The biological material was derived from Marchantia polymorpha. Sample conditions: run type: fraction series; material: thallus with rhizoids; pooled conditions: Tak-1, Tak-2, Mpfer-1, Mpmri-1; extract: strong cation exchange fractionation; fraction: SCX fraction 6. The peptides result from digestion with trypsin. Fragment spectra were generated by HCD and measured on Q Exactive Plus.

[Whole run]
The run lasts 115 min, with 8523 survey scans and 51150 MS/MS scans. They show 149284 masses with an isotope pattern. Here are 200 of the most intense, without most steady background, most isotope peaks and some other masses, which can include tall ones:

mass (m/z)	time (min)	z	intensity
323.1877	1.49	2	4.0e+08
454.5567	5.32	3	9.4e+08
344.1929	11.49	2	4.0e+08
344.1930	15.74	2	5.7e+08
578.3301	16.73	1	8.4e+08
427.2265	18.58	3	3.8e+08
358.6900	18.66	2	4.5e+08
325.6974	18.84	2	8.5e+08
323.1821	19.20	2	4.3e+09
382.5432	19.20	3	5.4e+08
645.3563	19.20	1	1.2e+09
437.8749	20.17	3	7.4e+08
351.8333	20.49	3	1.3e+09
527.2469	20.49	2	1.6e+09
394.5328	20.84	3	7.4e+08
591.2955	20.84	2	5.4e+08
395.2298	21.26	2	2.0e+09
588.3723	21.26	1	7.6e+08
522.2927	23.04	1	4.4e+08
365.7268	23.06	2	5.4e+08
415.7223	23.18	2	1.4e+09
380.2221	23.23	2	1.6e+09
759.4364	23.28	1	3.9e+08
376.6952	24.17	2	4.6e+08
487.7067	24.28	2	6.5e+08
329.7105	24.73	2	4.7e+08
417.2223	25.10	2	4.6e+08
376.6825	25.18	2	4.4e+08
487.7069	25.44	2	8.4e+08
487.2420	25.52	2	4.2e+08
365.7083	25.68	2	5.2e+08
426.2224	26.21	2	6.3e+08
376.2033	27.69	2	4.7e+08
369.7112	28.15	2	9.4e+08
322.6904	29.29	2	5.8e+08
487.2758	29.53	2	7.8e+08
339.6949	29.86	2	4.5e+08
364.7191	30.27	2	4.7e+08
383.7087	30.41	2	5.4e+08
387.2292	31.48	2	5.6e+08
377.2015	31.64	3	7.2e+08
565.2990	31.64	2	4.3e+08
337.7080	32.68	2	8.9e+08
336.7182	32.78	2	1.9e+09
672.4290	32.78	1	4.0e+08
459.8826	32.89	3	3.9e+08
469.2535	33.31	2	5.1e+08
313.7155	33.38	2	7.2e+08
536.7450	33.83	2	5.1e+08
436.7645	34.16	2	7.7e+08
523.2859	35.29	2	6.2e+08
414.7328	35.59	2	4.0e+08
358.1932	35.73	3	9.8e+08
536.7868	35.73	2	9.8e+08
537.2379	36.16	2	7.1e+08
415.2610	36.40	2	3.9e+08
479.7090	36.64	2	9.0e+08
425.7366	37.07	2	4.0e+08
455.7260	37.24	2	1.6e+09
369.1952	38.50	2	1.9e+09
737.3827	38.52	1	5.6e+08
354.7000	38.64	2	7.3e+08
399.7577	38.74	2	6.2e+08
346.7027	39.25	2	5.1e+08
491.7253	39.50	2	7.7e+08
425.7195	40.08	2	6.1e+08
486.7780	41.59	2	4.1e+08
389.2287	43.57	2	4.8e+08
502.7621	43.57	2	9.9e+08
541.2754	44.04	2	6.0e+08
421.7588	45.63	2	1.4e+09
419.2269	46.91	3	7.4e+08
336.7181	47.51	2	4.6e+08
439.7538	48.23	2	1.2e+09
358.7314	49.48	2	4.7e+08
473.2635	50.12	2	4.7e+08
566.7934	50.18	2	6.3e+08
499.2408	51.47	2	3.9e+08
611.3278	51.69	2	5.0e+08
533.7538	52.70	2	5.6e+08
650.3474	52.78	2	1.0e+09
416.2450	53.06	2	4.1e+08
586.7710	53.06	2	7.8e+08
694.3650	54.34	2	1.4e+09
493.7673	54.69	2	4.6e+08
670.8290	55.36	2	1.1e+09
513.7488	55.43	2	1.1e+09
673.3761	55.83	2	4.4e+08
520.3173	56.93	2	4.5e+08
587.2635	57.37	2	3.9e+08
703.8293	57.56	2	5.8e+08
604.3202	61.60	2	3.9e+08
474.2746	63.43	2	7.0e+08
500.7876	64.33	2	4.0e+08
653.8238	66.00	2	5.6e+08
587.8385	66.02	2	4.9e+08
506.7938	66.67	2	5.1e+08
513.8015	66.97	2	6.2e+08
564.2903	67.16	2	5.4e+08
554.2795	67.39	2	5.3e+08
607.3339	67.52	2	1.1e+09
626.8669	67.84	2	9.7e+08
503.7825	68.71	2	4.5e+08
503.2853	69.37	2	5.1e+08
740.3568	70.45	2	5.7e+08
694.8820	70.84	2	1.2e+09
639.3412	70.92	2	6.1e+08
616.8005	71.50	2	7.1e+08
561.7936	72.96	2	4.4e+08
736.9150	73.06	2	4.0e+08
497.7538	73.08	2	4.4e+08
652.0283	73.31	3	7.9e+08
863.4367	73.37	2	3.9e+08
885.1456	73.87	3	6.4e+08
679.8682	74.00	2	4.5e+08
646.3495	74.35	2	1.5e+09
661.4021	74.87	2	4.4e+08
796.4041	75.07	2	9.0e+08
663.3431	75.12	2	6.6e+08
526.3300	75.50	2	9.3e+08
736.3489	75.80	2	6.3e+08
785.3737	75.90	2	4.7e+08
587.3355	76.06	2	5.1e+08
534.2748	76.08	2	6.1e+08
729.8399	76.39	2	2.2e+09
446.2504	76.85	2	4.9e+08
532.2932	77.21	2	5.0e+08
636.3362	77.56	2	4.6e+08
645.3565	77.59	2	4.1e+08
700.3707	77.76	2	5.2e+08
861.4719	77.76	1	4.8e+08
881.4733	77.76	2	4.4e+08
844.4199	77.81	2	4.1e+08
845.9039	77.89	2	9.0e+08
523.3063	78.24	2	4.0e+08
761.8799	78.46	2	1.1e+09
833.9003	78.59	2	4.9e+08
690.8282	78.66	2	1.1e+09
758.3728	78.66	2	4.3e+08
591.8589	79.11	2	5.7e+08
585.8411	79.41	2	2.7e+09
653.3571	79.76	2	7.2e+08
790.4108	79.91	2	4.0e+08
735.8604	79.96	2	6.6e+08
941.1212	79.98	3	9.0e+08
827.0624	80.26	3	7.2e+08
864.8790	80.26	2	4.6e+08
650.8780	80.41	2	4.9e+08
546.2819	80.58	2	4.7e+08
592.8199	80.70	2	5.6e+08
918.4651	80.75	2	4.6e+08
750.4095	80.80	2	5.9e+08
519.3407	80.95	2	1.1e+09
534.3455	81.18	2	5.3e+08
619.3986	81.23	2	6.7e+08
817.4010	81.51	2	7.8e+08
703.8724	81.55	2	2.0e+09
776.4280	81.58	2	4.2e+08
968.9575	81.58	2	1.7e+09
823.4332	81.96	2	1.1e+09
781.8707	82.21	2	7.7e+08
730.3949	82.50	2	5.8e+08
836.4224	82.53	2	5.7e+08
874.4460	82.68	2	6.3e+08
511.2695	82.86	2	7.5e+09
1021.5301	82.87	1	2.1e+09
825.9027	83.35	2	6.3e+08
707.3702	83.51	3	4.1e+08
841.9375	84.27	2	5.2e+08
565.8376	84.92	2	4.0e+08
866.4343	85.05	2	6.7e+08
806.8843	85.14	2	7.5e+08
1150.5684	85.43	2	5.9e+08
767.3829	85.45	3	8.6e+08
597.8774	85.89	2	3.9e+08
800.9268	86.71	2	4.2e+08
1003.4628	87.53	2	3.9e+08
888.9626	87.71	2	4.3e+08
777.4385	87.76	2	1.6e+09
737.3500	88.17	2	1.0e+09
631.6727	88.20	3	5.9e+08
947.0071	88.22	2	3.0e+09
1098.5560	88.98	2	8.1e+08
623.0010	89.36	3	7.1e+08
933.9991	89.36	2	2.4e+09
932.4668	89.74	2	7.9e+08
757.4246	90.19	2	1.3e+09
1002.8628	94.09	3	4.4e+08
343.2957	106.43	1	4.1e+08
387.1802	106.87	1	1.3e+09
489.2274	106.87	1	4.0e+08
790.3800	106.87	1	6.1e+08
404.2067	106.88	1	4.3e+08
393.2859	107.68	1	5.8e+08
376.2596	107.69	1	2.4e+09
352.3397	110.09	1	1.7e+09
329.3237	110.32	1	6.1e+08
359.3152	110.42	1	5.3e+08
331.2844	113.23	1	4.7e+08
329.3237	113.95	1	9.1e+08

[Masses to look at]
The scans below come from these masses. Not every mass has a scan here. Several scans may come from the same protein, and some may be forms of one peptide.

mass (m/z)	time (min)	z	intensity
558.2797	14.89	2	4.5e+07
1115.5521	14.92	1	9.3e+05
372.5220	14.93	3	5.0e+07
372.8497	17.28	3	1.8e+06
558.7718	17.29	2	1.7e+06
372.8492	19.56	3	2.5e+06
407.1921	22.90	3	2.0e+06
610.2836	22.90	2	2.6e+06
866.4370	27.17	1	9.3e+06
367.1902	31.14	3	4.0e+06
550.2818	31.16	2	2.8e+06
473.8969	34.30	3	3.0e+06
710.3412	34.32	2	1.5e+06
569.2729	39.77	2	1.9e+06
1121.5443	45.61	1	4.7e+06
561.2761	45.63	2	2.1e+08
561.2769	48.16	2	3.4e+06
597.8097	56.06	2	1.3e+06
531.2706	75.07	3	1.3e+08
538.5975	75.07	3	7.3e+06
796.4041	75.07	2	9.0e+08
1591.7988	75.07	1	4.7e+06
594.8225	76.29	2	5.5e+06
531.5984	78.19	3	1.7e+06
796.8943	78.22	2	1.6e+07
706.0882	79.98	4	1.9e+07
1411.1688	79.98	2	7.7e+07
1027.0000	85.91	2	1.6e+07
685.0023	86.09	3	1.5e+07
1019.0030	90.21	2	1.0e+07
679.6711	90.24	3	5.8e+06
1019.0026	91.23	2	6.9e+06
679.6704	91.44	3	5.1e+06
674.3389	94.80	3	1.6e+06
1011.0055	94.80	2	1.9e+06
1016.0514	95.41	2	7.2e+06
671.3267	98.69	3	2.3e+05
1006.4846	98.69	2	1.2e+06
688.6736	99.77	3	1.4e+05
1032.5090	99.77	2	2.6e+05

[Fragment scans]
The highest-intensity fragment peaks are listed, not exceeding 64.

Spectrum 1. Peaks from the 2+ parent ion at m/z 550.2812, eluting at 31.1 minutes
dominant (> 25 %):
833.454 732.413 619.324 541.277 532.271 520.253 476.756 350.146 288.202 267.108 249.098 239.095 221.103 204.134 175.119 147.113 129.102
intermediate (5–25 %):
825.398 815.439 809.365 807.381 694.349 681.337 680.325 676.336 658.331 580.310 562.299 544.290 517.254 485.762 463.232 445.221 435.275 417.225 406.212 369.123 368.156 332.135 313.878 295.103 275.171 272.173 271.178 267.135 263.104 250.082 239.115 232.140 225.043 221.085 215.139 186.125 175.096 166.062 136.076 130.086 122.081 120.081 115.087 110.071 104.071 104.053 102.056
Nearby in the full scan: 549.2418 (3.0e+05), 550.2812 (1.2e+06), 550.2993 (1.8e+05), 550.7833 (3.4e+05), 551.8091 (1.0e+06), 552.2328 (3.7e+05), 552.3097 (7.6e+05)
Rank 1: EHTLVNMAGK
ID confidence: very high
From: carbonic anhydrase (AXG93_1865s1160, A0A176WG83)
Assigned peaks: a(1) (102.056), immonium M (104.053), immonium H (110.071), y(1)-18 (129.102), y(1)-17 (130.086), y(1) (147.113), y(2)-18 (186.125), y(2) (204.134), int TL (215.139), a(2) (239.115), b(2)-18 (249.098), b(2) (267.108), y(3) (275.171), b(3)-18 (350.146), b(3) (368.156), y(4) (406.212), y(8)^2 (417.225), b(4)-18 (463.232), y(9)-18^2 (476.756), y(9)^2 (485.762), y(5) (520.253), parent-18^2 (541.277), b(5)-18 (562.299), b(5) (580.310), y(6) (619.324), b(6)-18 (676.336), b(6) (694.349), y(7) (732.413), b(7)-18 (807.381), y(8)-18 (815.439), b(7) (825.398), y(8) (833.454)

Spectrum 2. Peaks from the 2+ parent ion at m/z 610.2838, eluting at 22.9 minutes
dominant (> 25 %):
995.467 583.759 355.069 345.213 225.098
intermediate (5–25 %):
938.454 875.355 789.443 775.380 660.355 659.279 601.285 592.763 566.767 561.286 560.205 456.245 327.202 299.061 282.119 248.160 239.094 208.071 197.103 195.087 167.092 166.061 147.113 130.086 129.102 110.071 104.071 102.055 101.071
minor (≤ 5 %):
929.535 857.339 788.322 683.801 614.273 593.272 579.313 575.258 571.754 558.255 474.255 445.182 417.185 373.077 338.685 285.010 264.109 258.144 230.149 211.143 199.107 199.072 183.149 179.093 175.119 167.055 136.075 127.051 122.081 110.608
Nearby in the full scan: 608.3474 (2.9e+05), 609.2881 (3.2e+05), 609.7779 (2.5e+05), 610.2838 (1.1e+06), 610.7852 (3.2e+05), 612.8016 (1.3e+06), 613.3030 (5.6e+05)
Rank 1: SHGYDVSEPTK
ID confidence: very high
From: carbonic anhydrase (AXG93_1865s1160, A0A176WG83)
Assigned peaks: immonium E (102.055), immonium H (110.071), y(1)-18 (129.102), y(1)-17 (130.086), immonium Y (136.075), y(1) (147.113), int HG-28 (167.092), int HG (195.087), a(2) (197.103), int PT (199.107), b(2) (225.098), y(2)-18 (230.149), y(2) (248.160), b(3)-18 (264.109), b(3) (282.119), y(3)-18 (327.202), y(3) (345.213), a(4) (417.185), b(4) (445.182), y(4)-18 (456.245), y(4) (474.255), y(10)-17^2 (558.255), b(5) (560.205), y(5) (561.286), y(10)^2 (566.767), b(6) (659.279), y(6) (660.355), y(7) (775.380), b(8)-18 (857.339), b(8) (875.355), y(8) (938.454), y(9) (995.467)

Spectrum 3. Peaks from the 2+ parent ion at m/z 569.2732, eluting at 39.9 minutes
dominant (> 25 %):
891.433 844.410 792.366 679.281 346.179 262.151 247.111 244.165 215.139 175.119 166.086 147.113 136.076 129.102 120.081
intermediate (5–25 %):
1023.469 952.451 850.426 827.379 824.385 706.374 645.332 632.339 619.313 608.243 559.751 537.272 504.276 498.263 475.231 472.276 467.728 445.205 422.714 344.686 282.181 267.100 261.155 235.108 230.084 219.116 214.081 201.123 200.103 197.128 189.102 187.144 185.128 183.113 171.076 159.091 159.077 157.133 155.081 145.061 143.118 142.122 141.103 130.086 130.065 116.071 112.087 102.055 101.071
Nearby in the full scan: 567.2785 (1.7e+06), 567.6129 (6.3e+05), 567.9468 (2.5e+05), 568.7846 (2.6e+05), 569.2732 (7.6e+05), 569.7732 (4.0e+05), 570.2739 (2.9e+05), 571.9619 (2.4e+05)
Rank 1: VM(+15.99)VIAC(+57.02)ADSR
ID confidence: very high
From: carbonic anhydrase (AXG93_1865s1160, A0A176WG83)
Assigned peaks: immonium R-17 (112.087), y(1) (175.119), b(2)-64 (183.113), a(2) (219.116), b(2) (247.111), y(2) (262.151), b(3)-64 (282.181), b(3) (346.179), parent-64^2 (537.272), y(5) (608.243), y(6) (679.281), y(7) (792.366), y(8) (891.433)

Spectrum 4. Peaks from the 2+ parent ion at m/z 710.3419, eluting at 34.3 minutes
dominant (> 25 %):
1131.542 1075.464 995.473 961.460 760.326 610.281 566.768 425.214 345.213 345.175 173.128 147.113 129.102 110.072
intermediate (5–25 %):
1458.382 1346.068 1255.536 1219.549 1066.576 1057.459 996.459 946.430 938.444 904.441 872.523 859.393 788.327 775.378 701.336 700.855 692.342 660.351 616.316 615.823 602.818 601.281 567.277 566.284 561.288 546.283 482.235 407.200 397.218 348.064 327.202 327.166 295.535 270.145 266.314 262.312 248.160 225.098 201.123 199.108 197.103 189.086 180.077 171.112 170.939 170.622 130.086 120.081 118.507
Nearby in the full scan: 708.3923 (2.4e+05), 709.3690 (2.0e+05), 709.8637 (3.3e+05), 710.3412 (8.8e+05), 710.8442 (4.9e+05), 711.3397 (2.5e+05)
Relative to scan 2, the neutral mass is about 200.12 Da heavier. The peaks in common include that scan's y(2), y(3), y(5), y(6), y(7), y(8), y(9) and y(10)^2. Moved by the same mass: scan 2's b(2) to 425.214 (b(4) here), b(3) to 482.235 (b(5) here), b(5) to 760.326 (b(7) here), b(6) to 859.393 (b(8) here), b(8) to 1075.464 (b(10) here).
Rank 1: SLSHGYDVSEPTK
ID confidence: very high
From: carbonic anhydrase (AXG93_1865s1160, A0A176WG83)
Assigned peaks: immonium H (110.072), y(1)-18 (129.102), y(1)-17 (130.086), y(1) (147.113), int PT-28 (171.112), a(2) (173.128), int SH-28 (197.103), int PT (199.108), b(2) (201.123), int SH (225.098), y(2) (248.160), b(3)-18 (270.145), y(3)-18 (327.202), y(3) (345.213), a(4) (397.218), b(4)-18 (407.200), b(4) (425.214), b(5) (482.235), y(5) (561.288), y(10)^2 (566.768), y(11)-18^2 (601.281), y(11)^2 (610.281), y(6) (660.351), parent-18^2 (701.336), b(7) (760.326), y(7) (775.378), b(8) (859.393), y(8) (938.444), b(9) (946.430), y(9) (995.473), b(10)-18 (1057.459), b(10) (1075.464), y(11) (1219.549)

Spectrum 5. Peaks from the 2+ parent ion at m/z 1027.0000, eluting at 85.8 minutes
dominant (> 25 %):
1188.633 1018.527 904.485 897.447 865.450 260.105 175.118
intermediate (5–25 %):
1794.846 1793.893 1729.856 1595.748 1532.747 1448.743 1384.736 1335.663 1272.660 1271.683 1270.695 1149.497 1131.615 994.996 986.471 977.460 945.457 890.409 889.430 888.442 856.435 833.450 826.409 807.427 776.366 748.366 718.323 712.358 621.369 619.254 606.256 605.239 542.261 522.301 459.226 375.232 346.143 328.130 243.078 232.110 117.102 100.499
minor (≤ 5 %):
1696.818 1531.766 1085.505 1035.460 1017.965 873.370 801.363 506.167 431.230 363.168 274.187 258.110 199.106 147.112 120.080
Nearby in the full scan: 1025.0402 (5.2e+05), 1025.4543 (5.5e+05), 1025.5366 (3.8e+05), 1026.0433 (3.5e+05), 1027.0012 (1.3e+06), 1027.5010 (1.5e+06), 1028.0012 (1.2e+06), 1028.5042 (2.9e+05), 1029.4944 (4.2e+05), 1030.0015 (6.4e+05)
Rank 1: VC(+57.02)PTM(+15.99)LM(+15.99)GLNPGEVFTVR
ID confidence: very high
From: carbonic anhydrase (AXG93_1865s1160, A0A176WG83)
Assigned peaks: immonium F (120.080), y(1) (175.118), int PT (199.106), a(2) (232.110), b(2) (260.105), y(2) (274.187), int PTM(+15.99)-18 (328.130), int PTM(+15.99) (346.143), y(3) (375.232), int LM(+15.99)GL (431.230), int PTM(+15.99)L (459.226), y(4) (522.301), b(5) (605.239), int PTM(+15.99)LM(+15.99) (606.256), y(5) (621.369), b(6) (718.323), b(7)-64 (801.363), y(7) (807.427), y(16)-64^2 (865.450), y(16)-18^2 (888.442), y(16)^2 (897.447), y(8) (904.485), y(17)-64^2 (945.457), y(17)^2 (977.460), parent-64^2 (994.996), y(9) (1018.527), b(9) (1035.460), b(10)-64 (1085.505), y(10) (1131.615), b(10) (1149.497), y(11) (1188.633), y(12) (1335.663), y(13) (1448.743), y(15) (1696.818), y(16) (1793.893)

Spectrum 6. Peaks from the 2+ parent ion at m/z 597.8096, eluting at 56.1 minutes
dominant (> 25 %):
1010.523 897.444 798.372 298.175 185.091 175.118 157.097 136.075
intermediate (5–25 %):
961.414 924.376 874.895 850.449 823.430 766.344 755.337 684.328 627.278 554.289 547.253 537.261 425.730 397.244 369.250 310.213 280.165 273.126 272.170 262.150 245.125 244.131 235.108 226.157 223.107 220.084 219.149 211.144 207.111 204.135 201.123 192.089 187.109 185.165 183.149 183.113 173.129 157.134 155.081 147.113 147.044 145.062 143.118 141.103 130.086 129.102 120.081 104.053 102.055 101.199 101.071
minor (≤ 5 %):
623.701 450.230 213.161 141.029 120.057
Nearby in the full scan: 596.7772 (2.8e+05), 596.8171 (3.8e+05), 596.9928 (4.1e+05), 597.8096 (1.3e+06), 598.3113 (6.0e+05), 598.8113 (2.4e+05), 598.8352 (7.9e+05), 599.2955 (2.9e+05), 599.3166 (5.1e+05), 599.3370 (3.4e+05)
Rank 1: SPLVNFSSSTR
ID confidence: very high
From: carbonic anhydrase (AXG93_1865s1160, A0A176WG83)
Assigned peaks: immonium F (120.081), a(2) (157.097), y(1) (175.118), int PL-28 (183.149), b(2) (185.091), int LV-28 (185.165), int FS-28 (207.111), int PL (211.144), int LV (213.161), int FS (235.108), b(3)-18 (280.165), b(3) (298.175), int PLV (310.213), a(4) (369.250), b(4) (397.244), y(4) (450.230), y(5) (537.261), y(10)^2 (554.289), y(6) (684.328), y(7) (798.372), y(8) (897.444), y(9) (1010.523)

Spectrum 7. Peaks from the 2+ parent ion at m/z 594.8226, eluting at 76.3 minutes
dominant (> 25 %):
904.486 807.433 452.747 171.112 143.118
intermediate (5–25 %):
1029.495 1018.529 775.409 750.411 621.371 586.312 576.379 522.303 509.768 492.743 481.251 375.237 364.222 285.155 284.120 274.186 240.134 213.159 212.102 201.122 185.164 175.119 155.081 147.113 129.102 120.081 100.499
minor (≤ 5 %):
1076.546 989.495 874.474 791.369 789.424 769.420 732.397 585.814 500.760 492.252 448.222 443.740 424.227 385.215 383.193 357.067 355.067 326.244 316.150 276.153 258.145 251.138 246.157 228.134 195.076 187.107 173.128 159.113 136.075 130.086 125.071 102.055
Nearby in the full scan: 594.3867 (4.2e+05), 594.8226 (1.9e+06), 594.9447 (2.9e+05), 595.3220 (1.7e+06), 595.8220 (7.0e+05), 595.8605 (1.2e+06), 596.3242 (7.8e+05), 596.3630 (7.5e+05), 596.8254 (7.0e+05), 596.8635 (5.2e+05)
Relative to scan 5, the neutral mass is about 864.35 Da lighter. Recurring here: that scan's y(1), y(2), y(3), y(4), y(5), y(7), y(8) and y(9).
Rank 1: GLNPGEVFTVR
ID confidence: very high
From: carbonic anhydrase (AXG93_1865s1160, A0A176WG83)
Assigned peaks: immonium E (102.055), immonium F (120.081), a(2) (143.118), int PG (155.081), b(2) (171.112), int TV-28 (173.128), y(1) (175.119), int TV (201.122), int NP (212.102), int LN (228.134), y(2) (274.186), b(3) (285.155), y(3) (375.237), int PGEV (383.193), y(8)-18^2 (443.740), y(8)^2 (452.747), y(9)-18^2 (500.760), y(9)^2 (509.768), y(4) (522.303), parent-18^2 (585.814), parent-17^2 (586.312), y(5) (621.371), y(6)-18 (732.397), y(6) (750.411), y(7)-18 (789.424), y(7) (807.433), y(8) (904.486), y(9) (1018.529)

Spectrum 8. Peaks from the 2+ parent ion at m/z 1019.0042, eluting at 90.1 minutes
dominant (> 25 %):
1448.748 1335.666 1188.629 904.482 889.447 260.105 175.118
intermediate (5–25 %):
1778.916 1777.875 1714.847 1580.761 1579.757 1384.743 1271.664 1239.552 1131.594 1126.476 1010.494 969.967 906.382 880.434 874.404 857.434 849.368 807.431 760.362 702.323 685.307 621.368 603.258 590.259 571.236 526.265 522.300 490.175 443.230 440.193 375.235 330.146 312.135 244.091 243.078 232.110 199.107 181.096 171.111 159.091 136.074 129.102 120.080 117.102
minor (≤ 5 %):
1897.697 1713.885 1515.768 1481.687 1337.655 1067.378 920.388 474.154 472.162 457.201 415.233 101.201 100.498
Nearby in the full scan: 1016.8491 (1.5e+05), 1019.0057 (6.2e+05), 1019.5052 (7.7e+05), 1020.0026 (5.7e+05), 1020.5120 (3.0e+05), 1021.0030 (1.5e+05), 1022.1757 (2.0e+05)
Against scan 5, this peptide measures about 15.99 Da lighter. The peaks in common include scan 5's y(3), y(4), y(5), y(7), y(8), y(11), y(12) and y(13). Shifted by that mass, divided by the ion's charge: that scan's b(6) to 702.323, y(16) to 1777.875, y(16)^2 to 889.447.
Rank 1: VC(+57.02)PTMLM(+15.99)GLNPGEVFTVR
ID confidence: very high
From: carbonic anhydrase (AXG93_1865s1160, A0A176WG83)
Assigned peaks: immonium F (120.080), int GL (171.111), y(1) (175.118), int PT-18 (181.096), int PT (199.107), a(2) (232.110), b(2) (260.105), int PTM-18 (312.135), int PTM (330.146), y(3) (375.235), b(4)-18 (440.193), int PTML (443.230), int C(+57.02)PTM (490.175), y(4) (522.300), b(5)-18 (571.236), y(5) (621.368), b(6) (702.323), y(7) (807.431), b(7) (849.368), y(16)-18^2 (880.434), y(16)^2 (889.447), y(8) (904.482), b(8) (906.382), y(11) (1188.629), y(12)-64 (1271.664), y(12) (1335.666), y(13)-64 (1384.743), y(13) (1448.748), y(16)-64 (1713.885), y(16) (1777.875)

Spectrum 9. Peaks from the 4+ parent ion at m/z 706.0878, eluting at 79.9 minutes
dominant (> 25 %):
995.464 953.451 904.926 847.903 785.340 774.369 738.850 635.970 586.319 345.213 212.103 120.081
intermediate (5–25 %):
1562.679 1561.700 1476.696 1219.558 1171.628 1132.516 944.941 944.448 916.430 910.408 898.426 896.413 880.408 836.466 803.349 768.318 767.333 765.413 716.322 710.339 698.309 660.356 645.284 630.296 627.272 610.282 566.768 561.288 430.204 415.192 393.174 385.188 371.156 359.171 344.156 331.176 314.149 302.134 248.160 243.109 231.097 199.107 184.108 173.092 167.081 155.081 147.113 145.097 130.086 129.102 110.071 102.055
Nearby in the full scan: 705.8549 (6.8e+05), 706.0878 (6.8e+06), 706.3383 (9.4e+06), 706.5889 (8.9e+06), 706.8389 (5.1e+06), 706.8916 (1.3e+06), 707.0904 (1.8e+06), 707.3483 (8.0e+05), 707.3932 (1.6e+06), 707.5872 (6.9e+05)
Compared with scan 4, this peptide measures about 1401.65 Da heavier. The peaks in common include scan 4's y(2), y(3), y(5), y(6), y(9), y(10)^2, y(11) and y(11)^2.
Rank 1: ATNGATEASLPNFAGSLSHGYDVSEPTK
ID confidence: very high
From: carbonic anhydrase (AXG93_1865s1160, A0A176WG83)
Assigned peaks: immonium E (102.055), immonium H (110.071), immonium F (120.081), y(1)-18 (129.102), y(1)-17 (130.086), a(2) (145.097), y(1) (147.113), b(2)-18 (155.081), b(2) (173.092), int PN-28 (184.108), int PT (199.107), int PN (212.103), int TE (231.097), int NGA (243.109), y(2) (248.160), int ATE (302.134), b(4) (344.156), y(3) (345.213), int PNF (359.171), b(5) (415.192), int PNFA (430.204), y(5) (561.288), y(10)^2 (566.768), y(11)^2 (610.282), b(7)-18 (627.272), y(18)^3 (635.970), b(7) (645.284), y(6) (660.356), b(8)-18 (698.309), y(13)^2 (710.339), b(8) (716.322), y(14)^2 (738.850), y(15)^2 (774.369), b(9)-18 (785.340), b(9) (803.349), y(16)^2 (847.903), y(17)-17^2 (896.413), b(10)-18 (898.426), y(17)^2 (904.926), b(10) (916.430), y(18)-18^2 (944.448), y(18)-17^2 (944.941), y(18)^2 (953.451), y(9) (995.464), y(10) (1132.516), y(11) (1219.558), y(14) (1476.696)

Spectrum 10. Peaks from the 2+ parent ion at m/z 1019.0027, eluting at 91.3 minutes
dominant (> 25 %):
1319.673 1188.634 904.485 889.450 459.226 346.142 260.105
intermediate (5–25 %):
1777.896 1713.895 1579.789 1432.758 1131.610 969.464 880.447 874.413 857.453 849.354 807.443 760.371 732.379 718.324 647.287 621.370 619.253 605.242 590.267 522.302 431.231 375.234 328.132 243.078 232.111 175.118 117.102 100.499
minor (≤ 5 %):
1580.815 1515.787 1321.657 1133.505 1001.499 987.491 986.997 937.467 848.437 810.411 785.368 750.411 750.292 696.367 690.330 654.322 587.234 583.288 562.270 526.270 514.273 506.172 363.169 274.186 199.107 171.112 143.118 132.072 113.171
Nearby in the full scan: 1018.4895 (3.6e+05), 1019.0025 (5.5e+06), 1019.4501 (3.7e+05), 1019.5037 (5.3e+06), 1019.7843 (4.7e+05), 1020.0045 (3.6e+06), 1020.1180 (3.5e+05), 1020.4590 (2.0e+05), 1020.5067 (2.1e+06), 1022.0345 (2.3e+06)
Same precursor as scan 8. A modification may sit on another residue here, which would move the fragments between the two sites. Recurring here: scan 8's y(1), y(3), y(4), y(5), y(8), y(11), y(16) and y(16)^2.
Rank 1: VC(+57.02)PTM(+15.99)LMGLNPGEVFTVR
ID confidence: very high
From: carbonic anhydrase (AXG93_1865s1160, A0A176WG83)
Assigned peaks: int GL-28 (143.118), int GL (171.112), y(1) (175.118), int PT (199.107), a(2) (232.111), b(2) (260.105), y(2) (274.186), int PTM(+15.99)-18 (328.132), int PTM(+15.99) (346.142), y(3) (375.234), int PTM(+15.99)L (459.226), int C(+57.02)PTM(+15.99) (506.172), y(4) (522.302), b(5)-18 (587.234), int PTM(+15.99)LM (590.267), b(5) (605.242), y(5) (621.370), int PTM(+15.99)LMG (647.287), b(6)-64 (654.322), a(6) (690.330), b(6) (718.324), y(6) (750.411), b(7)-64 (785.368), y(16)-64^2 (857.453), y(16)-18^2 (880.447), y(16)^2 (889.450), y(8) (904.485), y(17)-64^2 (937.467), y(17)^2 (969.464), parent-64^2 (986.997), parent-64^2 isotope (987.491), y(9)-17 (1001.499), y(10) (1131.610), b(10) (1133.505), y(11) (1188.634), y(12) (1319.673), y(13) (1432.758), y(14)-64 (1515.787), y(14) (1579.789), y(16)-64 (1713.895), y(16) (1777.896)

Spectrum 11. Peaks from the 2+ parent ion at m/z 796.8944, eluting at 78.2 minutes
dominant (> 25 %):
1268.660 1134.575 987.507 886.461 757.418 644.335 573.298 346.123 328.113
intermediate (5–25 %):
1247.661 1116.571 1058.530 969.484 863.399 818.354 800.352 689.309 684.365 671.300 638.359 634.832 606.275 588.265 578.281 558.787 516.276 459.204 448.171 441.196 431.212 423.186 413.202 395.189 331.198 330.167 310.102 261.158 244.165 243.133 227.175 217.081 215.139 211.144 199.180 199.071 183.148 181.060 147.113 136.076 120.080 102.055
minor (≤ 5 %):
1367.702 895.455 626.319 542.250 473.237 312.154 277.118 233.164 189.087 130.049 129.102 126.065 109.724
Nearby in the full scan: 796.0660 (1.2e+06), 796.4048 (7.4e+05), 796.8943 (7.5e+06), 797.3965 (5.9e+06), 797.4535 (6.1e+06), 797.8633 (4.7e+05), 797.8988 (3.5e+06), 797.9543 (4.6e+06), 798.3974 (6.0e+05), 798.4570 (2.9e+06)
Rank 1: ESELFTQ(+0.98)LAGGQSPK
ID confidence: very high
From: carbonic anhydrase (AXG93_1865s1160, A0A176WG83)
Assigned peaks: a(1) (102.055), immonium F (120.080), y(1)-18 (129.102), y(1) (147.113), a(2) (189.087), b(2)-18 (199.071), int EL-28 (215.139), b(2) (217.081), int LF-28 (233.164), int EL (243.133), y(2) (244.165), int LF (261.158), int SEL-18 (312.154), b(3)-18 (328.113), int SEL (330.167), y(3) (331.198), b(3) (346.123), a(4) (431.212), b(4)-18 (441.196), b(4) (459.204), y(5) (516.276), y(11)-18^2 (558.787), y(6) (573.298), a(5) (578.281), b(5)-18 (588.265), b(5) (606.275), y(7)-18 (626.319), y(7) (644.335), b(6)-18 (689.309), y(8) (757.418), b(7)-18 (818.354), y(9) (886.461), y(10) (987.507), y(11)-18 (1116.571), y(11) (1134.575), y(12) (1247.661)

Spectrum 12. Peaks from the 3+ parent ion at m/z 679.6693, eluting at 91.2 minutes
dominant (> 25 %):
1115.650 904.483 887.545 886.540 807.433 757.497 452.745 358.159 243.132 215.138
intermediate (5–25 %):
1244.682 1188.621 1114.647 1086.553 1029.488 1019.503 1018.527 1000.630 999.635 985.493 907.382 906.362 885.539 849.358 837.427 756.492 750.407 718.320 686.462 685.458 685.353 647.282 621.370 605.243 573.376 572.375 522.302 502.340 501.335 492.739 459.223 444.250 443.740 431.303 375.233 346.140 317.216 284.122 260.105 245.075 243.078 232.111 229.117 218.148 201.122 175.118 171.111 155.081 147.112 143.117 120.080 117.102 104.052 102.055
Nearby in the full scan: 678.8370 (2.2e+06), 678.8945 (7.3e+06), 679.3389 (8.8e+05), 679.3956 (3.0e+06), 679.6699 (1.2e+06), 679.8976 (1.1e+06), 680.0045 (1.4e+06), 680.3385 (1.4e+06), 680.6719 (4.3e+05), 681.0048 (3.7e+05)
Same neutral mass as scan 10, at another charge and at about the same time. The peaks in common include that scan's b(6), y(1), y(3), y(4), y(5), y(6), y(8) and y(11).
Rank 1: VC(+57.02)PTM(+15.99)LMGLNPGEVFTVR
ID confidence: very high
From: carbonic anhydrase (AXG93_1865s1160, A0A176WG83)
Assigned peaks: immonium E (102.055), immonium M (104.052), immonium F (120.080), y(1) (175.118), a(2) (232.111), b(2) (260.105), int PGE (284.122), int PTM(+15.99) (346.140), y(3) (375.233), y(8)-18^2 (443.740), y(8)^2 (452.745), int PTM(+15.99)L (459.223), y(4) (522.302), b(5) (605.243), y(5) (621.370), int PTM(+15.99)LMG (647.282), b(6) (718.320), y(6) (750.407), y(7) (807.433), b(7) (849.358), y(8) (904.483), y(9) (1018.527), y(11) (1188.621)
Likely co-fragmented peptide: LEDLEAIAAIVAK (2+), giving y(1) (147.112), y(2) (218.148), b(2) (243.132), y(3) (317.216), b(3) (358.159), y(5) (501.335), y(6) (572.375), y(7) (685.458), y(8) (756.492), y(9) (885.539)

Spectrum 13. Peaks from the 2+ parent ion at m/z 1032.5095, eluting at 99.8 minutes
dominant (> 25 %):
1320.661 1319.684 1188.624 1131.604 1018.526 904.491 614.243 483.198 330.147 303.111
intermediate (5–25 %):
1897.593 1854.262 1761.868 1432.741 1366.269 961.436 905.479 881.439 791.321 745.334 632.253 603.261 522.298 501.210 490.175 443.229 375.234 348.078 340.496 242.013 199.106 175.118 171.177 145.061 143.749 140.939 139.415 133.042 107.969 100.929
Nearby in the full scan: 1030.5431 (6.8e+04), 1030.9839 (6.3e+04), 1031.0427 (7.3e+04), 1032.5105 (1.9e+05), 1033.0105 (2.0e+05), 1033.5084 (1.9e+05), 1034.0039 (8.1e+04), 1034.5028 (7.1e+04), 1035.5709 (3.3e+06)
Compared with scan 5, the neutral mass is about 11.02 Da heavier. Shared peaks include that scan's y(1), y(3), y(4), y(8), y(9), y(10) and y(11).
Rank 1: (+43.01)-VC(+57.02)PTMLMGLNPGEVFTVR
ID confidence: high
From: carbonic anhydrase (AXG93_1865s1160, A0A176WG83)
Assigned peaks: immonium C(cam) (133.042), y(1) (175.118), int PT (199.106), b(2) (303.111), int PTM (330.147), y(3) (375.234), int PTML (443.229), b(4)-18 (483.198), int C(+57.02)PTM (490.175), b(4) (501.210), y(4) (522.298), b(5)-18 (614.243), b(5) (632.253), b(6) (745.334), y(16)^2 (881.439), y(8) (904.491), y(9) (1018.526), y(10) (1131.604), y(11) (1188.624), y(12) (1319.684), y(13) (1432.741), y(16) (1761.868)

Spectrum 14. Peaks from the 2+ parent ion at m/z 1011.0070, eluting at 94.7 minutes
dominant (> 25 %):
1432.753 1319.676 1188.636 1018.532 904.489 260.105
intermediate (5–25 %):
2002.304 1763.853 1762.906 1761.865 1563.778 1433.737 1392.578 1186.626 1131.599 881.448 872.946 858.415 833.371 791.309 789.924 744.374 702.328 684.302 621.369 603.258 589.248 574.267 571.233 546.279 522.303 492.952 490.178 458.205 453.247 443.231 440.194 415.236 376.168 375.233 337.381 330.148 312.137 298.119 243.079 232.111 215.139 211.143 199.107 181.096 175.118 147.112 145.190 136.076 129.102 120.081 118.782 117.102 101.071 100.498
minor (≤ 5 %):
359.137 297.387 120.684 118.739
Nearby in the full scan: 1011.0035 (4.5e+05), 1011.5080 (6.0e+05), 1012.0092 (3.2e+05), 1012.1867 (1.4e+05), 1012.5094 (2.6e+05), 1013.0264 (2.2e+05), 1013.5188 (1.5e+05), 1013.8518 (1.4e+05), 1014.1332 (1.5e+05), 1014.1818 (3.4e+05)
Against scan 12, the neutral mass is about 15.99 Da lighter. Shared peaks include that scan's b(2), y(1), y(3), y(4), y(5), y(8), y(9) and y(11). Moved by the same mass: that scan's b(5) to 589.248, b(6) to 702.328, b(7) to 833.371.
Rank 1: VC(+57.02)PTMLMGLNPGEVFTVR
ID confidence: very high
From: carbonic anhydrase (AXG93_1865s1160, A0A176WG83)
Assigned peaks: immonium F (120.081), y(1) (175.118), int PT-18 (181.096), int PT (199.107), a(2) (232.111), b(2) (260.105), int PTM-18 (312.137), int PTM (330.148), int C(+57.02)PT (359.137), y(3) (375.233), int MLM (376.168), int LMGL (415.236), b(4)-18 (440.194), int PTML (443.231), b(4) (458.205), int C(+57.02)PTM (490.178), y(4) (522.303), b(5)-18 (571.233), int PTMLM (574.267), b(5) (589.248), y(5) (621.369), b(6) (702.328), b(7) (833.371), y(16)-17^2 (872.946), y(16)^2 (881.448), y(8) (904.489), y(9) (1018.532), y(10) (1131.599), y(11) (1188.636), y(12) (1319.676), y(13) (1432.753), y(14) (1563.778)

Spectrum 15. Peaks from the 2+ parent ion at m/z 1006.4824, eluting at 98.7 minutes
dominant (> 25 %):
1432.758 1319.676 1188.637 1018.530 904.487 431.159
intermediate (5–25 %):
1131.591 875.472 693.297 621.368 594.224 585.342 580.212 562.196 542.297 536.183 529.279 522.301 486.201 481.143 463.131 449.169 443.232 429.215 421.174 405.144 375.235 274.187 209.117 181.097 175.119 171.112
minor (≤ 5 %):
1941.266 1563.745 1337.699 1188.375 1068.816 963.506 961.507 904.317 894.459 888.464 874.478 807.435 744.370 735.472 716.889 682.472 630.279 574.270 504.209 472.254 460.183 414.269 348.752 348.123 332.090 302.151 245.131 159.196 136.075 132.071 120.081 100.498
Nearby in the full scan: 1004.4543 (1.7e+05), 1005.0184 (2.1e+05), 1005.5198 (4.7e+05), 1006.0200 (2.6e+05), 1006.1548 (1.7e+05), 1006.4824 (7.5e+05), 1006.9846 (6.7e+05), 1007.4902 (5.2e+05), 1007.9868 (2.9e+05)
Relative to scan 14, the neutral mass is about 9.05 Da lighter. The peaks in common include scan 14's y(3), y(4), y(5), y(8), y(9), y(11), y(12) and y(13). Shifted by that mass: scan 14's b(5) to 580.212.
Rank 1: VC(+47.98)PTMLMGLNPGEVFTVR
ID confidence: high
From: carbonic anhydrase (AXG93_1865s1160, A0A176WG83)
Assigned peaks: immonium F (120.081), int GL (171.112), y(1) (175.119), int ML (245.131), y(2) (274.187), int LMG (302.151), b(3) (348.123), y(3) (375.235), a(4) (421.174), b(4)-18 (431.159), int PTML (443.232), b(4) (449.169), int C(+47.98)PTM (481.143), y(4) (522.301), b(5)-18 (562.196), int PTMLM (574.270), b(5) (580.212), y(5) (621.368), b(6) (693.297), y(13)^2 (716.889), y(7) (807.435), y(8) (904.487), y(9) (1018.530), y(11) (1188.637), y(12) (1319.676), y(13) (1432.758)

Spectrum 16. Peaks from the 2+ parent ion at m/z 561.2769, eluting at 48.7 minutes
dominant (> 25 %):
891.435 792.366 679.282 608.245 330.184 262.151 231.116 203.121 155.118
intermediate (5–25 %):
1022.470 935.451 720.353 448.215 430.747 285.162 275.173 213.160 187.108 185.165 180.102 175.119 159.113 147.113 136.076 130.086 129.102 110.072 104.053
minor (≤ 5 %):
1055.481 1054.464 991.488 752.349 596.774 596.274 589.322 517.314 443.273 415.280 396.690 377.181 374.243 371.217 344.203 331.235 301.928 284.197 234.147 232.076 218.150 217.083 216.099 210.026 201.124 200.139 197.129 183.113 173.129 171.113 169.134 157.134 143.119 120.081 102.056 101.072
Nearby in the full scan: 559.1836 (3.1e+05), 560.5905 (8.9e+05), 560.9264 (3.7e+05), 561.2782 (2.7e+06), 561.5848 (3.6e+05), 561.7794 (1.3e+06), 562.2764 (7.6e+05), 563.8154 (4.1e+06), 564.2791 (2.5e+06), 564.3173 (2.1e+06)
Against scan 3, this peptide measures about 15.99 Da lighter. The peaks in common include scan 3's y(1), y(2), y(5), y(6), y(7) and y(8). Shifted by that mass: that scan's b(2) to 231.116, b(3) to 330.184.
Rank 1: VMVIAC(+57.02)ADSR
ID confidence: very high
From: carbonic anhydrase (AXG93_1865s1160, A0A176WG83)
Assigned peaks: immonium M (104.053), y(1) (175.119), int VI-28 (185.165), a(2) (203.121), int VI (213.160), b(2) (231.116), int AC(+57.02) (232.076), y(2) (262.151), int VIA (284.197), b(3) (330.184), int MVI (344.203), y(3) (377.181), y(7)^2 (396.690), b(4) (443.273), y(4) (448.215), y(5) (608.245), y(6) (679.282), y(7) (792.366), y(8) (891.435), y(9) (1022.470)

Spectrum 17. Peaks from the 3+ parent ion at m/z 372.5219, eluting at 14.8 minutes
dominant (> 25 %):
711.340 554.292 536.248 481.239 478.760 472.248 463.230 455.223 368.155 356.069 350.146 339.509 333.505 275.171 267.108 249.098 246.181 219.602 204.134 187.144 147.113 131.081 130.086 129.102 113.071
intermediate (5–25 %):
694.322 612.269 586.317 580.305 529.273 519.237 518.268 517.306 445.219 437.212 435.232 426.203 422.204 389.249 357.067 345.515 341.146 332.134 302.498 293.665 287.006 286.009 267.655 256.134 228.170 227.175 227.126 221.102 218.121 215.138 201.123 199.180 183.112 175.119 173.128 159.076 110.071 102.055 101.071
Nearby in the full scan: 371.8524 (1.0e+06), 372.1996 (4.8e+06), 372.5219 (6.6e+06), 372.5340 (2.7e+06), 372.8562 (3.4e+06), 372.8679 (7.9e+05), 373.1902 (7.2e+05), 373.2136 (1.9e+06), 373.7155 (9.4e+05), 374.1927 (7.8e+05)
Compared with scan 1, the neutral mass is about 16.00 Da heavier. Shared peaks include scan 1's b(2), b(3), b(5), y(1), y(2) and y(3). Shifted by that mass: that scan's y(4) to 422.204, y(5) to 536.248.
Rank 1: EHTLVNM(+15.99)AGK
ID confidence: very high
From: carbonic anhydrase (AXG93_1865s1160, A0A176WG83)
Assigned peaks: a(1) (102.055), immonium H (110.071), y(1)-18 (129.102), y(1)-17 (130.086), y(1) (147.113), y(2) (204.134), b(2)-18 (249.098), b(2) (267.108), y(3) (275.171), b(3)-18 (350.146), b(3) (368.155), y(4) (422.204), b(4)-18 (463.230), y(5)-64 (472.248), b(4) (481.239), y(5) (536.248), b(5) (580.305)

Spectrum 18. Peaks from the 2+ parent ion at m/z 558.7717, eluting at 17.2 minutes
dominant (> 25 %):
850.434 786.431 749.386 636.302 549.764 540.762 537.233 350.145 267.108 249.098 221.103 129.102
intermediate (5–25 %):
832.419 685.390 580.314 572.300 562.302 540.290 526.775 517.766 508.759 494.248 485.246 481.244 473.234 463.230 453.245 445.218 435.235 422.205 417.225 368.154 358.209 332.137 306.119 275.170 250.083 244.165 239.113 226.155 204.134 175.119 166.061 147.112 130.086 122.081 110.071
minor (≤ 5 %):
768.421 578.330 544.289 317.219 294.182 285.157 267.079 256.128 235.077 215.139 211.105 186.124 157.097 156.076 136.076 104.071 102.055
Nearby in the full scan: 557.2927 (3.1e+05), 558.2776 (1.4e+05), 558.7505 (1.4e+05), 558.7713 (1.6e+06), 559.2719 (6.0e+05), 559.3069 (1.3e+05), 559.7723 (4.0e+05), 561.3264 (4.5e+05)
Against scan 17, this peptide measures about 0.98 Da heavier. Shared peaks include scan 17's b(2), b(3), b(4), b(5), y(1), y(2), y(3) and y(4). Moved by the same mass: that scan's y(5) to 537.233.
Rank 1: EHTLVN(+0.98)M(+15.99)AGK
ID confidence: very high
From: carbonic anhydrase (AXG93_1865s1160, A0A176WG83)
Assigned peaks: a(1) (102.055), immonium H (110.071), y(1)-18 (129.102), y(1)-17 (130.086), y(1) (147.112), y(2)-18 (186.124), y(2) (204.134), int TL (215.139), a(2) (239.113), b(2)-18 (249.098), b(2) (267.108), y(3) (275.170), b(3)-18 (350.145), y(4)-64 (358.209), b(3) (368.154), y(4) (422.205), a(4) (453.245), b(4)-18 (463.230), y(5)-64 (473.234), b(4) (481.244), y(9)-18^2 (485.246), y(9)^2 (494.248), y(5) (537.233), parent-18^2 (549.764), b(5)-18 (562.302), y(6)-64 (572.300), b(5) (580.314), y(6) (636.302), y(7)-64 (685.390), y(7) (749.386), y(8)-64 (786.431), y(8)-18 (832.419), y(8) (850.434)

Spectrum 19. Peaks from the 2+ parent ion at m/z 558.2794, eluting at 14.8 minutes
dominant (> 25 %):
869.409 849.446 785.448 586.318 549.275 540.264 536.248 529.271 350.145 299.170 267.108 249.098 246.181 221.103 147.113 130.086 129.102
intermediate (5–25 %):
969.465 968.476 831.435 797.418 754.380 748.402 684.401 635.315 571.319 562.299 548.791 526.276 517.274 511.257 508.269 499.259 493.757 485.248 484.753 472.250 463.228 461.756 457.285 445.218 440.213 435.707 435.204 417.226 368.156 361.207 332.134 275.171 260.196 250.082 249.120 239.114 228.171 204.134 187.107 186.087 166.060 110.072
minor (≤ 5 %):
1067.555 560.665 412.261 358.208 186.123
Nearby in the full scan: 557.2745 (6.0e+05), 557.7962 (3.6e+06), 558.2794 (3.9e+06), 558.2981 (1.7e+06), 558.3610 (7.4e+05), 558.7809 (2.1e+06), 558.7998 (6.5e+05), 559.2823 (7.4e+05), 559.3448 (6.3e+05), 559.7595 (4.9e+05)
Same neutral mass as scan 17, at another charge and at about the same time. Shared peaks include scan 17's b(2), b(3), y(1), y(2), y(3) and y(5).
Rank 1: EHTLVNM(+15.99)AGK
ID confidence: very high
From: carbonic anhydrase (AXG93_1865s1160, A0A176WG83)
Assigned peaks: immonium H (110.072), y(1)-18 (129.102), y(1)-17 (130.086), y(1) (147.113), y(2)-18 (186.123), y(2)-17 (187.107), y(2) (204.134), a(2) (239.114), b(2)-18 (249.098), b(2) (267.108), y(3) (275.171), b(3)-18 (350.145), y(4)-64 (358.208), b(3) (368.156), y(9)-64^2 (461.756), b(4)-18 (463.228), y(5)-64 (472.250), y(9)-18^2 (484.753), y(9)-17^2 (485.248), y(9)^2 (493.757), parent-64^2 (526.276), y(5) (536.248), parent-18^2 (549.275), b(5)-18 (562.299), y(6)-64 (571.319), y(6) (635.315), y(7)-64 (684.401), y(7) (748.402), y(8)-64 (785.448), y(8)-18 (831.435), y(8) (849.446)
Likely co-fragmented peptide: GTVRDPQDVK (2+), giving y(2) (246.181), y(3) (361.207), b(5) (529.271), y(5) (586.318), b(7) (754.380), b(8) (869.409), b(9) (968.476)

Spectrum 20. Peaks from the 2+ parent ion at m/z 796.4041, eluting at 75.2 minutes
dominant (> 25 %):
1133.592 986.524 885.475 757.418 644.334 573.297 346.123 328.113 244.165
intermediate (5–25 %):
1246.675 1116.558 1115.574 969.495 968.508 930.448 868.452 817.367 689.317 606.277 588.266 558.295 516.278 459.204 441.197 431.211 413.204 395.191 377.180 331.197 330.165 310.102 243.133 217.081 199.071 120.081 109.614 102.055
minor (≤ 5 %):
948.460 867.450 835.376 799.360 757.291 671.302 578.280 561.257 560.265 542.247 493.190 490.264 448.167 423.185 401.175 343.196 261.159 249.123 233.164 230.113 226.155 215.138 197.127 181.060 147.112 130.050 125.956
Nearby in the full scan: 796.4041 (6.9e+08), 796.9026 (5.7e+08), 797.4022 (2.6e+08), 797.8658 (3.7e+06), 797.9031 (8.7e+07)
Compared with scan 11, the neutral mass is about 0.98 Da lighter. Shared peaks include scan 11's b(5), y(1), y(2), y(3), y(5), y(6), y(7) and y(8). Shifted by that mass: scan 11's y(9) to 885.475, y(10) to 986.524, y(11) to 1133.592, y(12) to 1246.675.
Rank 1: ESELFTQLAGGQSPK
ID confidence: very high
From: carbonic anhydrase (AXG93_1865s1160, A0A176WG83)
Assigned peaks: a(1) (102.055), immonium F (120.081), y(1) (147.112), b(2)-18 (199.071), int EL-28 (215.138), b(2) (217.081), y(2)-18 (226.155), int TQ (230.113), int LF-28 (233.164), int EL (243.133), y(2) (244.165), int FT (249.123), int LF (261.159), b(3)-18 (328.113), int SEL (330.165), y(3) (331.197), int TQL (343.196), b(3) (346.123), int FTQ (377.180), a(4) (431.211), b(4)-18 (441.197), b(4) (459.204), int LFTQ (490.264), y(5) (516.278), y(11)-18^2 (558.295), y(6) (573.297), a(5) (578.280), b(5)-18 (588.266), b(5) (606.277), y(7) (644.334), b(6)-18 (689.317), y(8) (757.418), b(7)-18 (817.367), b(7) (835.376), y(9)-17 (868.452), y(9) (885.475), b(8)-18 (930.448), b(8) (948.460), y(10)-18 (968.508), y(10)-17 (969.495), y(10) (986.524), y(11)-18 (1115.574), y(11)-17 (1116.558), y(11) (1133.592), y(12) (1246.675)

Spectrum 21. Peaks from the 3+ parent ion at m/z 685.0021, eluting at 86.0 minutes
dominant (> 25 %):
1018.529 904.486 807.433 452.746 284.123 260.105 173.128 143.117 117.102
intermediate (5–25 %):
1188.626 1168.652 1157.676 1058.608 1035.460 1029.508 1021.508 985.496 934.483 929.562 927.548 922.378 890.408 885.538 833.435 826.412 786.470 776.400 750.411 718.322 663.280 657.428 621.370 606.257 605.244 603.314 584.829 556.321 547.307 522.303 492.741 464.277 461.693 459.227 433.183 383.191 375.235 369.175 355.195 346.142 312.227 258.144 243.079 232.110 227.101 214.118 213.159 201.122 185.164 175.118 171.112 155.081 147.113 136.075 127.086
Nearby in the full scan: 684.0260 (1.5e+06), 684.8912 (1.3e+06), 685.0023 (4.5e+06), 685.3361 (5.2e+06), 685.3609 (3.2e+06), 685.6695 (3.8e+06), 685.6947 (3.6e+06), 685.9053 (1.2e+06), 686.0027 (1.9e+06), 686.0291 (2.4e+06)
Same neutral mass as scan 5, in a different charge state and at about the same time. Recurring here: that scan's y(1), y(3), y(4), y(5), y(7), y(8), y(9) and y(11).
Rank 1: VC(+57.02)PTM(+15.99)LM(+15.99)GLNPGEVFTVR
ID confidence: very high
From: carbonic anhydrase (AXG93_1865s1160, A0A176WG83)
Assigned peaks: int PG-28 (127.086), int PG (155.081), int TV-28 (173.128), y(1) (175.118), int TV (201.122), a(2) (232.110), b(2) (260.105), int PGE (284.123), int PTM(+15.99) (346.142), y(3) (375.235), int PGEV (383.191), y(8)^2 (452.746), int PTM(+15.99)L (459.227), y(4) (522.303), b(5) (605.244), int PTM(+15.99)LM(+15.99) (606.257), y(5) (621.370), int PTM(+15.99)LM(+15.99)G (663.280), b(6) (718.322), y(6) (750.411), y(7) (807.433), y(8) (904.486), b(8) (922.378), y(9) (1018.529), b(9) (1035.460), y(11) (1188.626)
Likely co-fragmented peptide: GLSELGYTLVSTGGTASALEK (3+), giving y(1) (147.113), b(2) (171.112), b(3) (258.144), y(5) (547.307), y(9) (833.435), b(9) (934.483), y(11) (1021.508)

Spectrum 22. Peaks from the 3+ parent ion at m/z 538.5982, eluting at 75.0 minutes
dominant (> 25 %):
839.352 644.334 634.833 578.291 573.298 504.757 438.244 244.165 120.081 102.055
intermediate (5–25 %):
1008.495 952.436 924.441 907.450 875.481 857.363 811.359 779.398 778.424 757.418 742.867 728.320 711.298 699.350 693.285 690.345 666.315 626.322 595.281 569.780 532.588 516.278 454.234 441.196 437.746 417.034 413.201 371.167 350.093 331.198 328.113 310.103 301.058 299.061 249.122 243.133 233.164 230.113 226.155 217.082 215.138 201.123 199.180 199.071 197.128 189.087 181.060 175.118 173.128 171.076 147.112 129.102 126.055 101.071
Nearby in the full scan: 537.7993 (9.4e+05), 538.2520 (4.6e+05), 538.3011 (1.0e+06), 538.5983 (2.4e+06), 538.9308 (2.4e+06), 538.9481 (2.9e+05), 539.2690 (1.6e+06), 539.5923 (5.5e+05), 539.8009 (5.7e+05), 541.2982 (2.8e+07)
Rank 1: unassigned

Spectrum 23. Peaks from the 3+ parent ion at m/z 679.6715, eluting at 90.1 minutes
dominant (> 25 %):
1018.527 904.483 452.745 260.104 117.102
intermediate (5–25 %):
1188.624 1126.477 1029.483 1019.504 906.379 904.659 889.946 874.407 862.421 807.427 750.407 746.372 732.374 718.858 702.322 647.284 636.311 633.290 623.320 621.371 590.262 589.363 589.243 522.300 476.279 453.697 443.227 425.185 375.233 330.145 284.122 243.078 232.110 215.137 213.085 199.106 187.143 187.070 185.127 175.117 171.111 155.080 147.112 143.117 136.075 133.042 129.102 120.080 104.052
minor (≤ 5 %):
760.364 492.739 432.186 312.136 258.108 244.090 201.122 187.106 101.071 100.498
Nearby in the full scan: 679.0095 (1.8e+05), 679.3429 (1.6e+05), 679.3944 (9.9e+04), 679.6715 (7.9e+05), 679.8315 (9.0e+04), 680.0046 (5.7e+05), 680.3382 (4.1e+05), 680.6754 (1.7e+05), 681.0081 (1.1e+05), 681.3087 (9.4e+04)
The same neutral mass as scan 8, at another charge and at about the same time. Recurring here: that scan's b(8), y(1), y(3), y(4), y(5), y(7), y(8) and y(11).
Rank 1: VC(+57.02)PTMLM(+15.99)GLNPGEVFTVR
ID confidence: very high
From: carbonic anhydrase (AXG93_1865s1160, A0A176WG83)
Assigned peaks: immonium M (104.052), immonium F (120.080), immonium C(cam) (133.042), int GL-28 (143.117), int PG (155.080), int GL (171.111), y(1) (175.117), int GE (187.070), int PT (199.106), int TV (201.122), a(2) (232.110), b(2) (260.104), int PGE (284.122), int PTM-18 (312.136), int PTM (330.145), y(3) (375.233), int M(+15.99)GLN (432.186), int PTML (443.227), y(8)^2 (452.745), y(4) (522.300), b(5) (589.243), int PTMLM(+15.99) (590.262), y(5) (621.371), int PTMLM(+15.99)G (647.284), b(6) (702.322), y(6) (750.407), y(7) (807.427), y(8) (904.483), b(8) (906.379), y(9) (1018.527), y(11) (1188.624)

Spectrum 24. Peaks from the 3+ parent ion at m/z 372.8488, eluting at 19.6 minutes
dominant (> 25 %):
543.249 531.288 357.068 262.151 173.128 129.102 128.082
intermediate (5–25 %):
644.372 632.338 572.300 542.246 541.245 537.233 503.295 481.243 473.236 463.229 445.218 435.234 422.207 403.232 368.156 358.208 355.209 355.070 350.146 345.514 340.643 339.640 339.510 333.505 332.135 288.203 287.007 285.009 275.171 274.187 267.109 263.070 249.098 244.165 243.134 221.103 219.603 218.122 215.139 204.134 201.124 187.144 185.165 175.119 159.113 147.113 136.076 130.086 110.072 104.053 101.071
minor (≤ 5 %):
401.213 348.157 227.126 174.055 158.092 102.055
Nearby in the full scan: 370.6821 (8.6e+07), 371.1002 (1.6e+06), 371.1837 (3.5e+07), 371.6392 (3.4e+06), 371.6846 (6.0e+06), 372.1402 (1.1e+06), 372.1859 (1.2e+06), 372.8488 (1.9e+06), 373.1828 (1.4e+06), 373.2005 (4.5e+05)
The same neutral mass as scan 18, at another charge, but 2 min later. The peaks in common include scan 18's b(2), b(3), b(4), y(1), y(2), y(3), y(4) and y(5).
Rank 1: EHTLVN(+0.98)M(+15.99)AGK
ID confidence: very high
From: carbonic anhydrase (AXG93_1865s1160, A0A176WG83)
Assigned peaks: a(1) (102.055), immonium M (104.053), immonium H (110.072), y(1)-18 (129.102), y(1)-17 (130.086), y(1) (147.113), y(2) (204.134), b(2)-18 (249.098), b(2) (267.109), y(3) (275.171), b(3)-18 (350.146), y(4)-64 (358.208), b(3) (368.156), y(4) (422.207), b(4)-18 (463.229), y(5)-64 (473.236), b(4) (481.243), y(5) (537.233), y(6)-64 (572.300)

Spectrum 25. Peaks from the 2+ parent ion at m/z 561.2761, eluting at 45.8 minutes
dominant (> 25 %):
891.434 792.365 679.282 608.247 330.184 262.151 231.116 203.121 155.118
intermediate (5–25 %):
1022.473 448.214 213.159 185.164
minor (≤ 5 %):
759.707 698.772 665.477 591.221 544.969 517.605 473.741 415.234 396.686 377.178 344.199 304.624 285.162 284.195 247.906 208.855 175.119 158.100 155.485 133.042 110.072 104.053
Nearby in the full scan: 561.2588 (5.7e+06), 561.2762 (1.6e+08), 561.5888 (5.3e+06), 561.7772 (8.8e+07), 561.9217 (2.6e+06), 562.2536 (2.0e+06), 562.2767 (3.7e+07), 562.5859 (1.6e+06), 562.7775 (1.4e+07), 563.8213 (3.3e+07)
Same precursor as scan 16, but 3 min earlier. Shared peaks include scan 16's y(3), y(4), y(5), y(6), y(7), y(7)^2, y(8) and y(9).
Rank 1: VMVIAC(+57.02)ADSR
ID confidence: very high
From: carbonic anhydrase (AXG93_1865s1160, A0A176WG83)
Assigned peaks: immonium M (104.053), immonium C(cam) (133.042), y(1) (175.119), int VI-28 (185.164), a(2) (203.121), int VI (213.159), b(2) (231.116), y(2) (262.151), int VIA (284.195), y(5)^2 (304.624), b(3) (330.184), int MVI (344.199), y(3) (377.178), y(7)^2 (396.686), int MVIA (415.234), y(4) (448.214), y(5)-17 (591.221), y(5) (608.247), y(6) (679.282), y(7) (792.365), y(8) (891.434), y(9) (1022.473)

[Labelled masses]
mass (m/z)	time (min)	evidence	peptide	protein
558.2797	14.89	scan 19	EHTLVNM(+15.99)AGK	carbonic anhydrase (A0A176WG83)
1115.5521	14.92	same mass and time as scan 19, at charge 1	EHTLVNM(+15.99)AGK	carbonic anhydrase (A0A176WG83)
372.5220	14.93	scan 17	EHTLVNM(+15.99)AGK	carbonic anhydrase (A0A176WG83)
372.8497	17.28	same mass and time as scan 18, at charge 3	EHTLVN(+0.98)M(+15.99)AGK	carbonic anhydrase (A0A176WG83)
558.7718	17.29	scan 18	EHTLVN(+0.98)M(+15.99)AGK	carbonic anhydrase (A0A176WG83)
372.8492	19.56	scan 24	EHTLVN(+0.98)M(+15.99)AGK	carbonic anhydrase (A0A176WG83)
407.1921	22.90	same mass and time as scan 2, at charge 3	SHGYDVSEPTK	carbonic anhydrase (A0A176WG83)
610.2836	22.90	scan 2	SHGYDVSEPTK	carbonic anhydrase (A0A176WG83)
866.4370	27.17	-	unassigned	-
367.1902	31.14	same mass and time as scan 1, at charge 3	EHTLVNMAGK	carbonic anhydrase (A0A176WG83)
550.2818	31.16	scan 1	EHTLVNMAGK	carbonic anhydrase (A0A176WG83)
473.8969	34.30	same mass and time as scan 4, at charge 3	SLSHGYDVSEPTK	carbonic anhydrase (A0A176WG83)
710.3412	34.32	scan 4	SLSHGYDVSEPTK	carbonic anhydrase (A0A176WG83)
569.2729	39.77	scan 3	VM(+15.99)VIAC(+57.02)ADSR	carbonic anhydrase (A0A176WG83)
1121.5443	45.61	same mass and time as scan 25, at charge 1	VMVIAC(+57.02)ADSR	carbonic anhydrase (A0A176WG83)
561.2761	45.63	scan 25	VMVIAC(+57.02)ADSR	carbonic anhydrase (A0A176WG83)
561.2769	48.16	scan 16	VMVIAC(+57.02)ADSR	carbonic anhydrase (A0A176WG83)
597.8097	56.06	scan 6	SPLVNFSSSTR	carbonic anhydrase (A0A176WG83)
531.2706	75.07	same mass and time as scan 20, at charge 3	ESELFTQLAGGQSPK	carbonic anhydrase (A0A176WG83)
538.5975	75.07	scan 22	unassigned	-
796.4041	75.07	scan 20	ESELFTQLAGGQSPK	carbonic anhydrase (A0A176WG83)
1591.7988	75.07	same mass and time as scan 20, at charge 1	ESELFTQLAGGQSPK	carbonic anhydrase (A0A176WG83)
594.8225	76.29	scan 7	GLNPGEVFTVR	carbonic anhydrase (A0A176WG83)
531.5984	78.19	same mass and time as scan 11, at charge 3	ESELFTQ(+0.98)LAGGQSPK	carbonic anhydrase (A0A176WG83)
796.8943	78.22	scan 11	ESELFTQ(+0.98)LAGGQSPK	carbonic anhydrase (A0A176WG83)
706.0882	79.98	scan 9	ATNGATEASLPNFAGSLSHGYDVSEPTK	carbonic anhydrase (A0A176WG83)
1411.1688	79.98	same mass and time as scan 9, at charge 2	ATNGATEASLPNFAGSLSHGYDVSEPTK	carbonic anhydrase (A0A176WG83)
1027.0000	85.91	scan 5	VC(+57.02)PTM(+15.99)LM(+15.99)GLNPGEVFTVR	carbonic anhydrase (A0A176WG83)
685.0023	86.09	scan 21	VC(+57.02)PTM(+15.99)LM(+15.99)GLNPGEVFTVR	carbonic anhydrase (A0A176WG83)
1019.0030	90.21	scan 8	VC(+57.02)PTMLM(+15.99)GLNPGEVFTVR	carbonic anhydrase (A0A176WG83)
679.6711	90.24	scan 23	VC(+57.02)PTMLM(+15.99)GLNPGEVFTVR	carbonic anhydrase (A0A176WG83)
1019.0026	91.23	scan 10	VC(+57.02)PTM(+15.99)LMGLNPGEVFTVR	carbonic anhydrase (A0A176WG83)
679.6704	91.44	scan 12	VC(+57.02)PTM(+15.99)LMGLNPGEVFTVR	carbonic anhydrase (A0A176WG83)
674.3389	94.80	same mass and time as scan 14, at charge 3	VC(+57.02)PTMLMGLNPGEVFTVR	carbonic anhydrase (A0A176WG83)
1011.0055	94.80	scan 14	VC(+57.02)PTMLMGLNPGEVFTVR	carbonic anhydrase (A0A176WG83)
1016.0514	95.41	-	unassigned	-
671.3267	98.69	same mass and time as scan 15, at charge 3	VC(+47.98)PTMLMGLNPGEVFTVR	carbonic anhydrase (A0A176WG83)
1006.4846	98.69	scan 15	VC(+47.98)PTMLMGLNPGEVFTVR	carbonic anhydrase (A0A176WG83)
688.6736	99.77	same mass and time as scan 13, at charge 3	(+43.01)-VC(+57.02)PTMLMGLNPGEVFTVR	carbonic anhydrase (A0A176WG83)
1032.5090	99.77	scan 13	(+43.01)-VC(+57.02)PTMLMGLNPGEVFTVR	carbonic anhydrase (A0A176WG83)

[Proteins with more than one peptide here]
- Scans 1, 2, 3, 4, 5, 6, 7, 8, 9, 10, 11, 12, 13, 14, 15, 16, 17, 18, 19, 20, 21, 23, 24 and 25: 9 peptides of carbonic anhydrase (AXG93_1865s1160, A0A176WG83). These scans cover residues 72-82, 104-131, 164-206 and 280-289 of its 354 residues.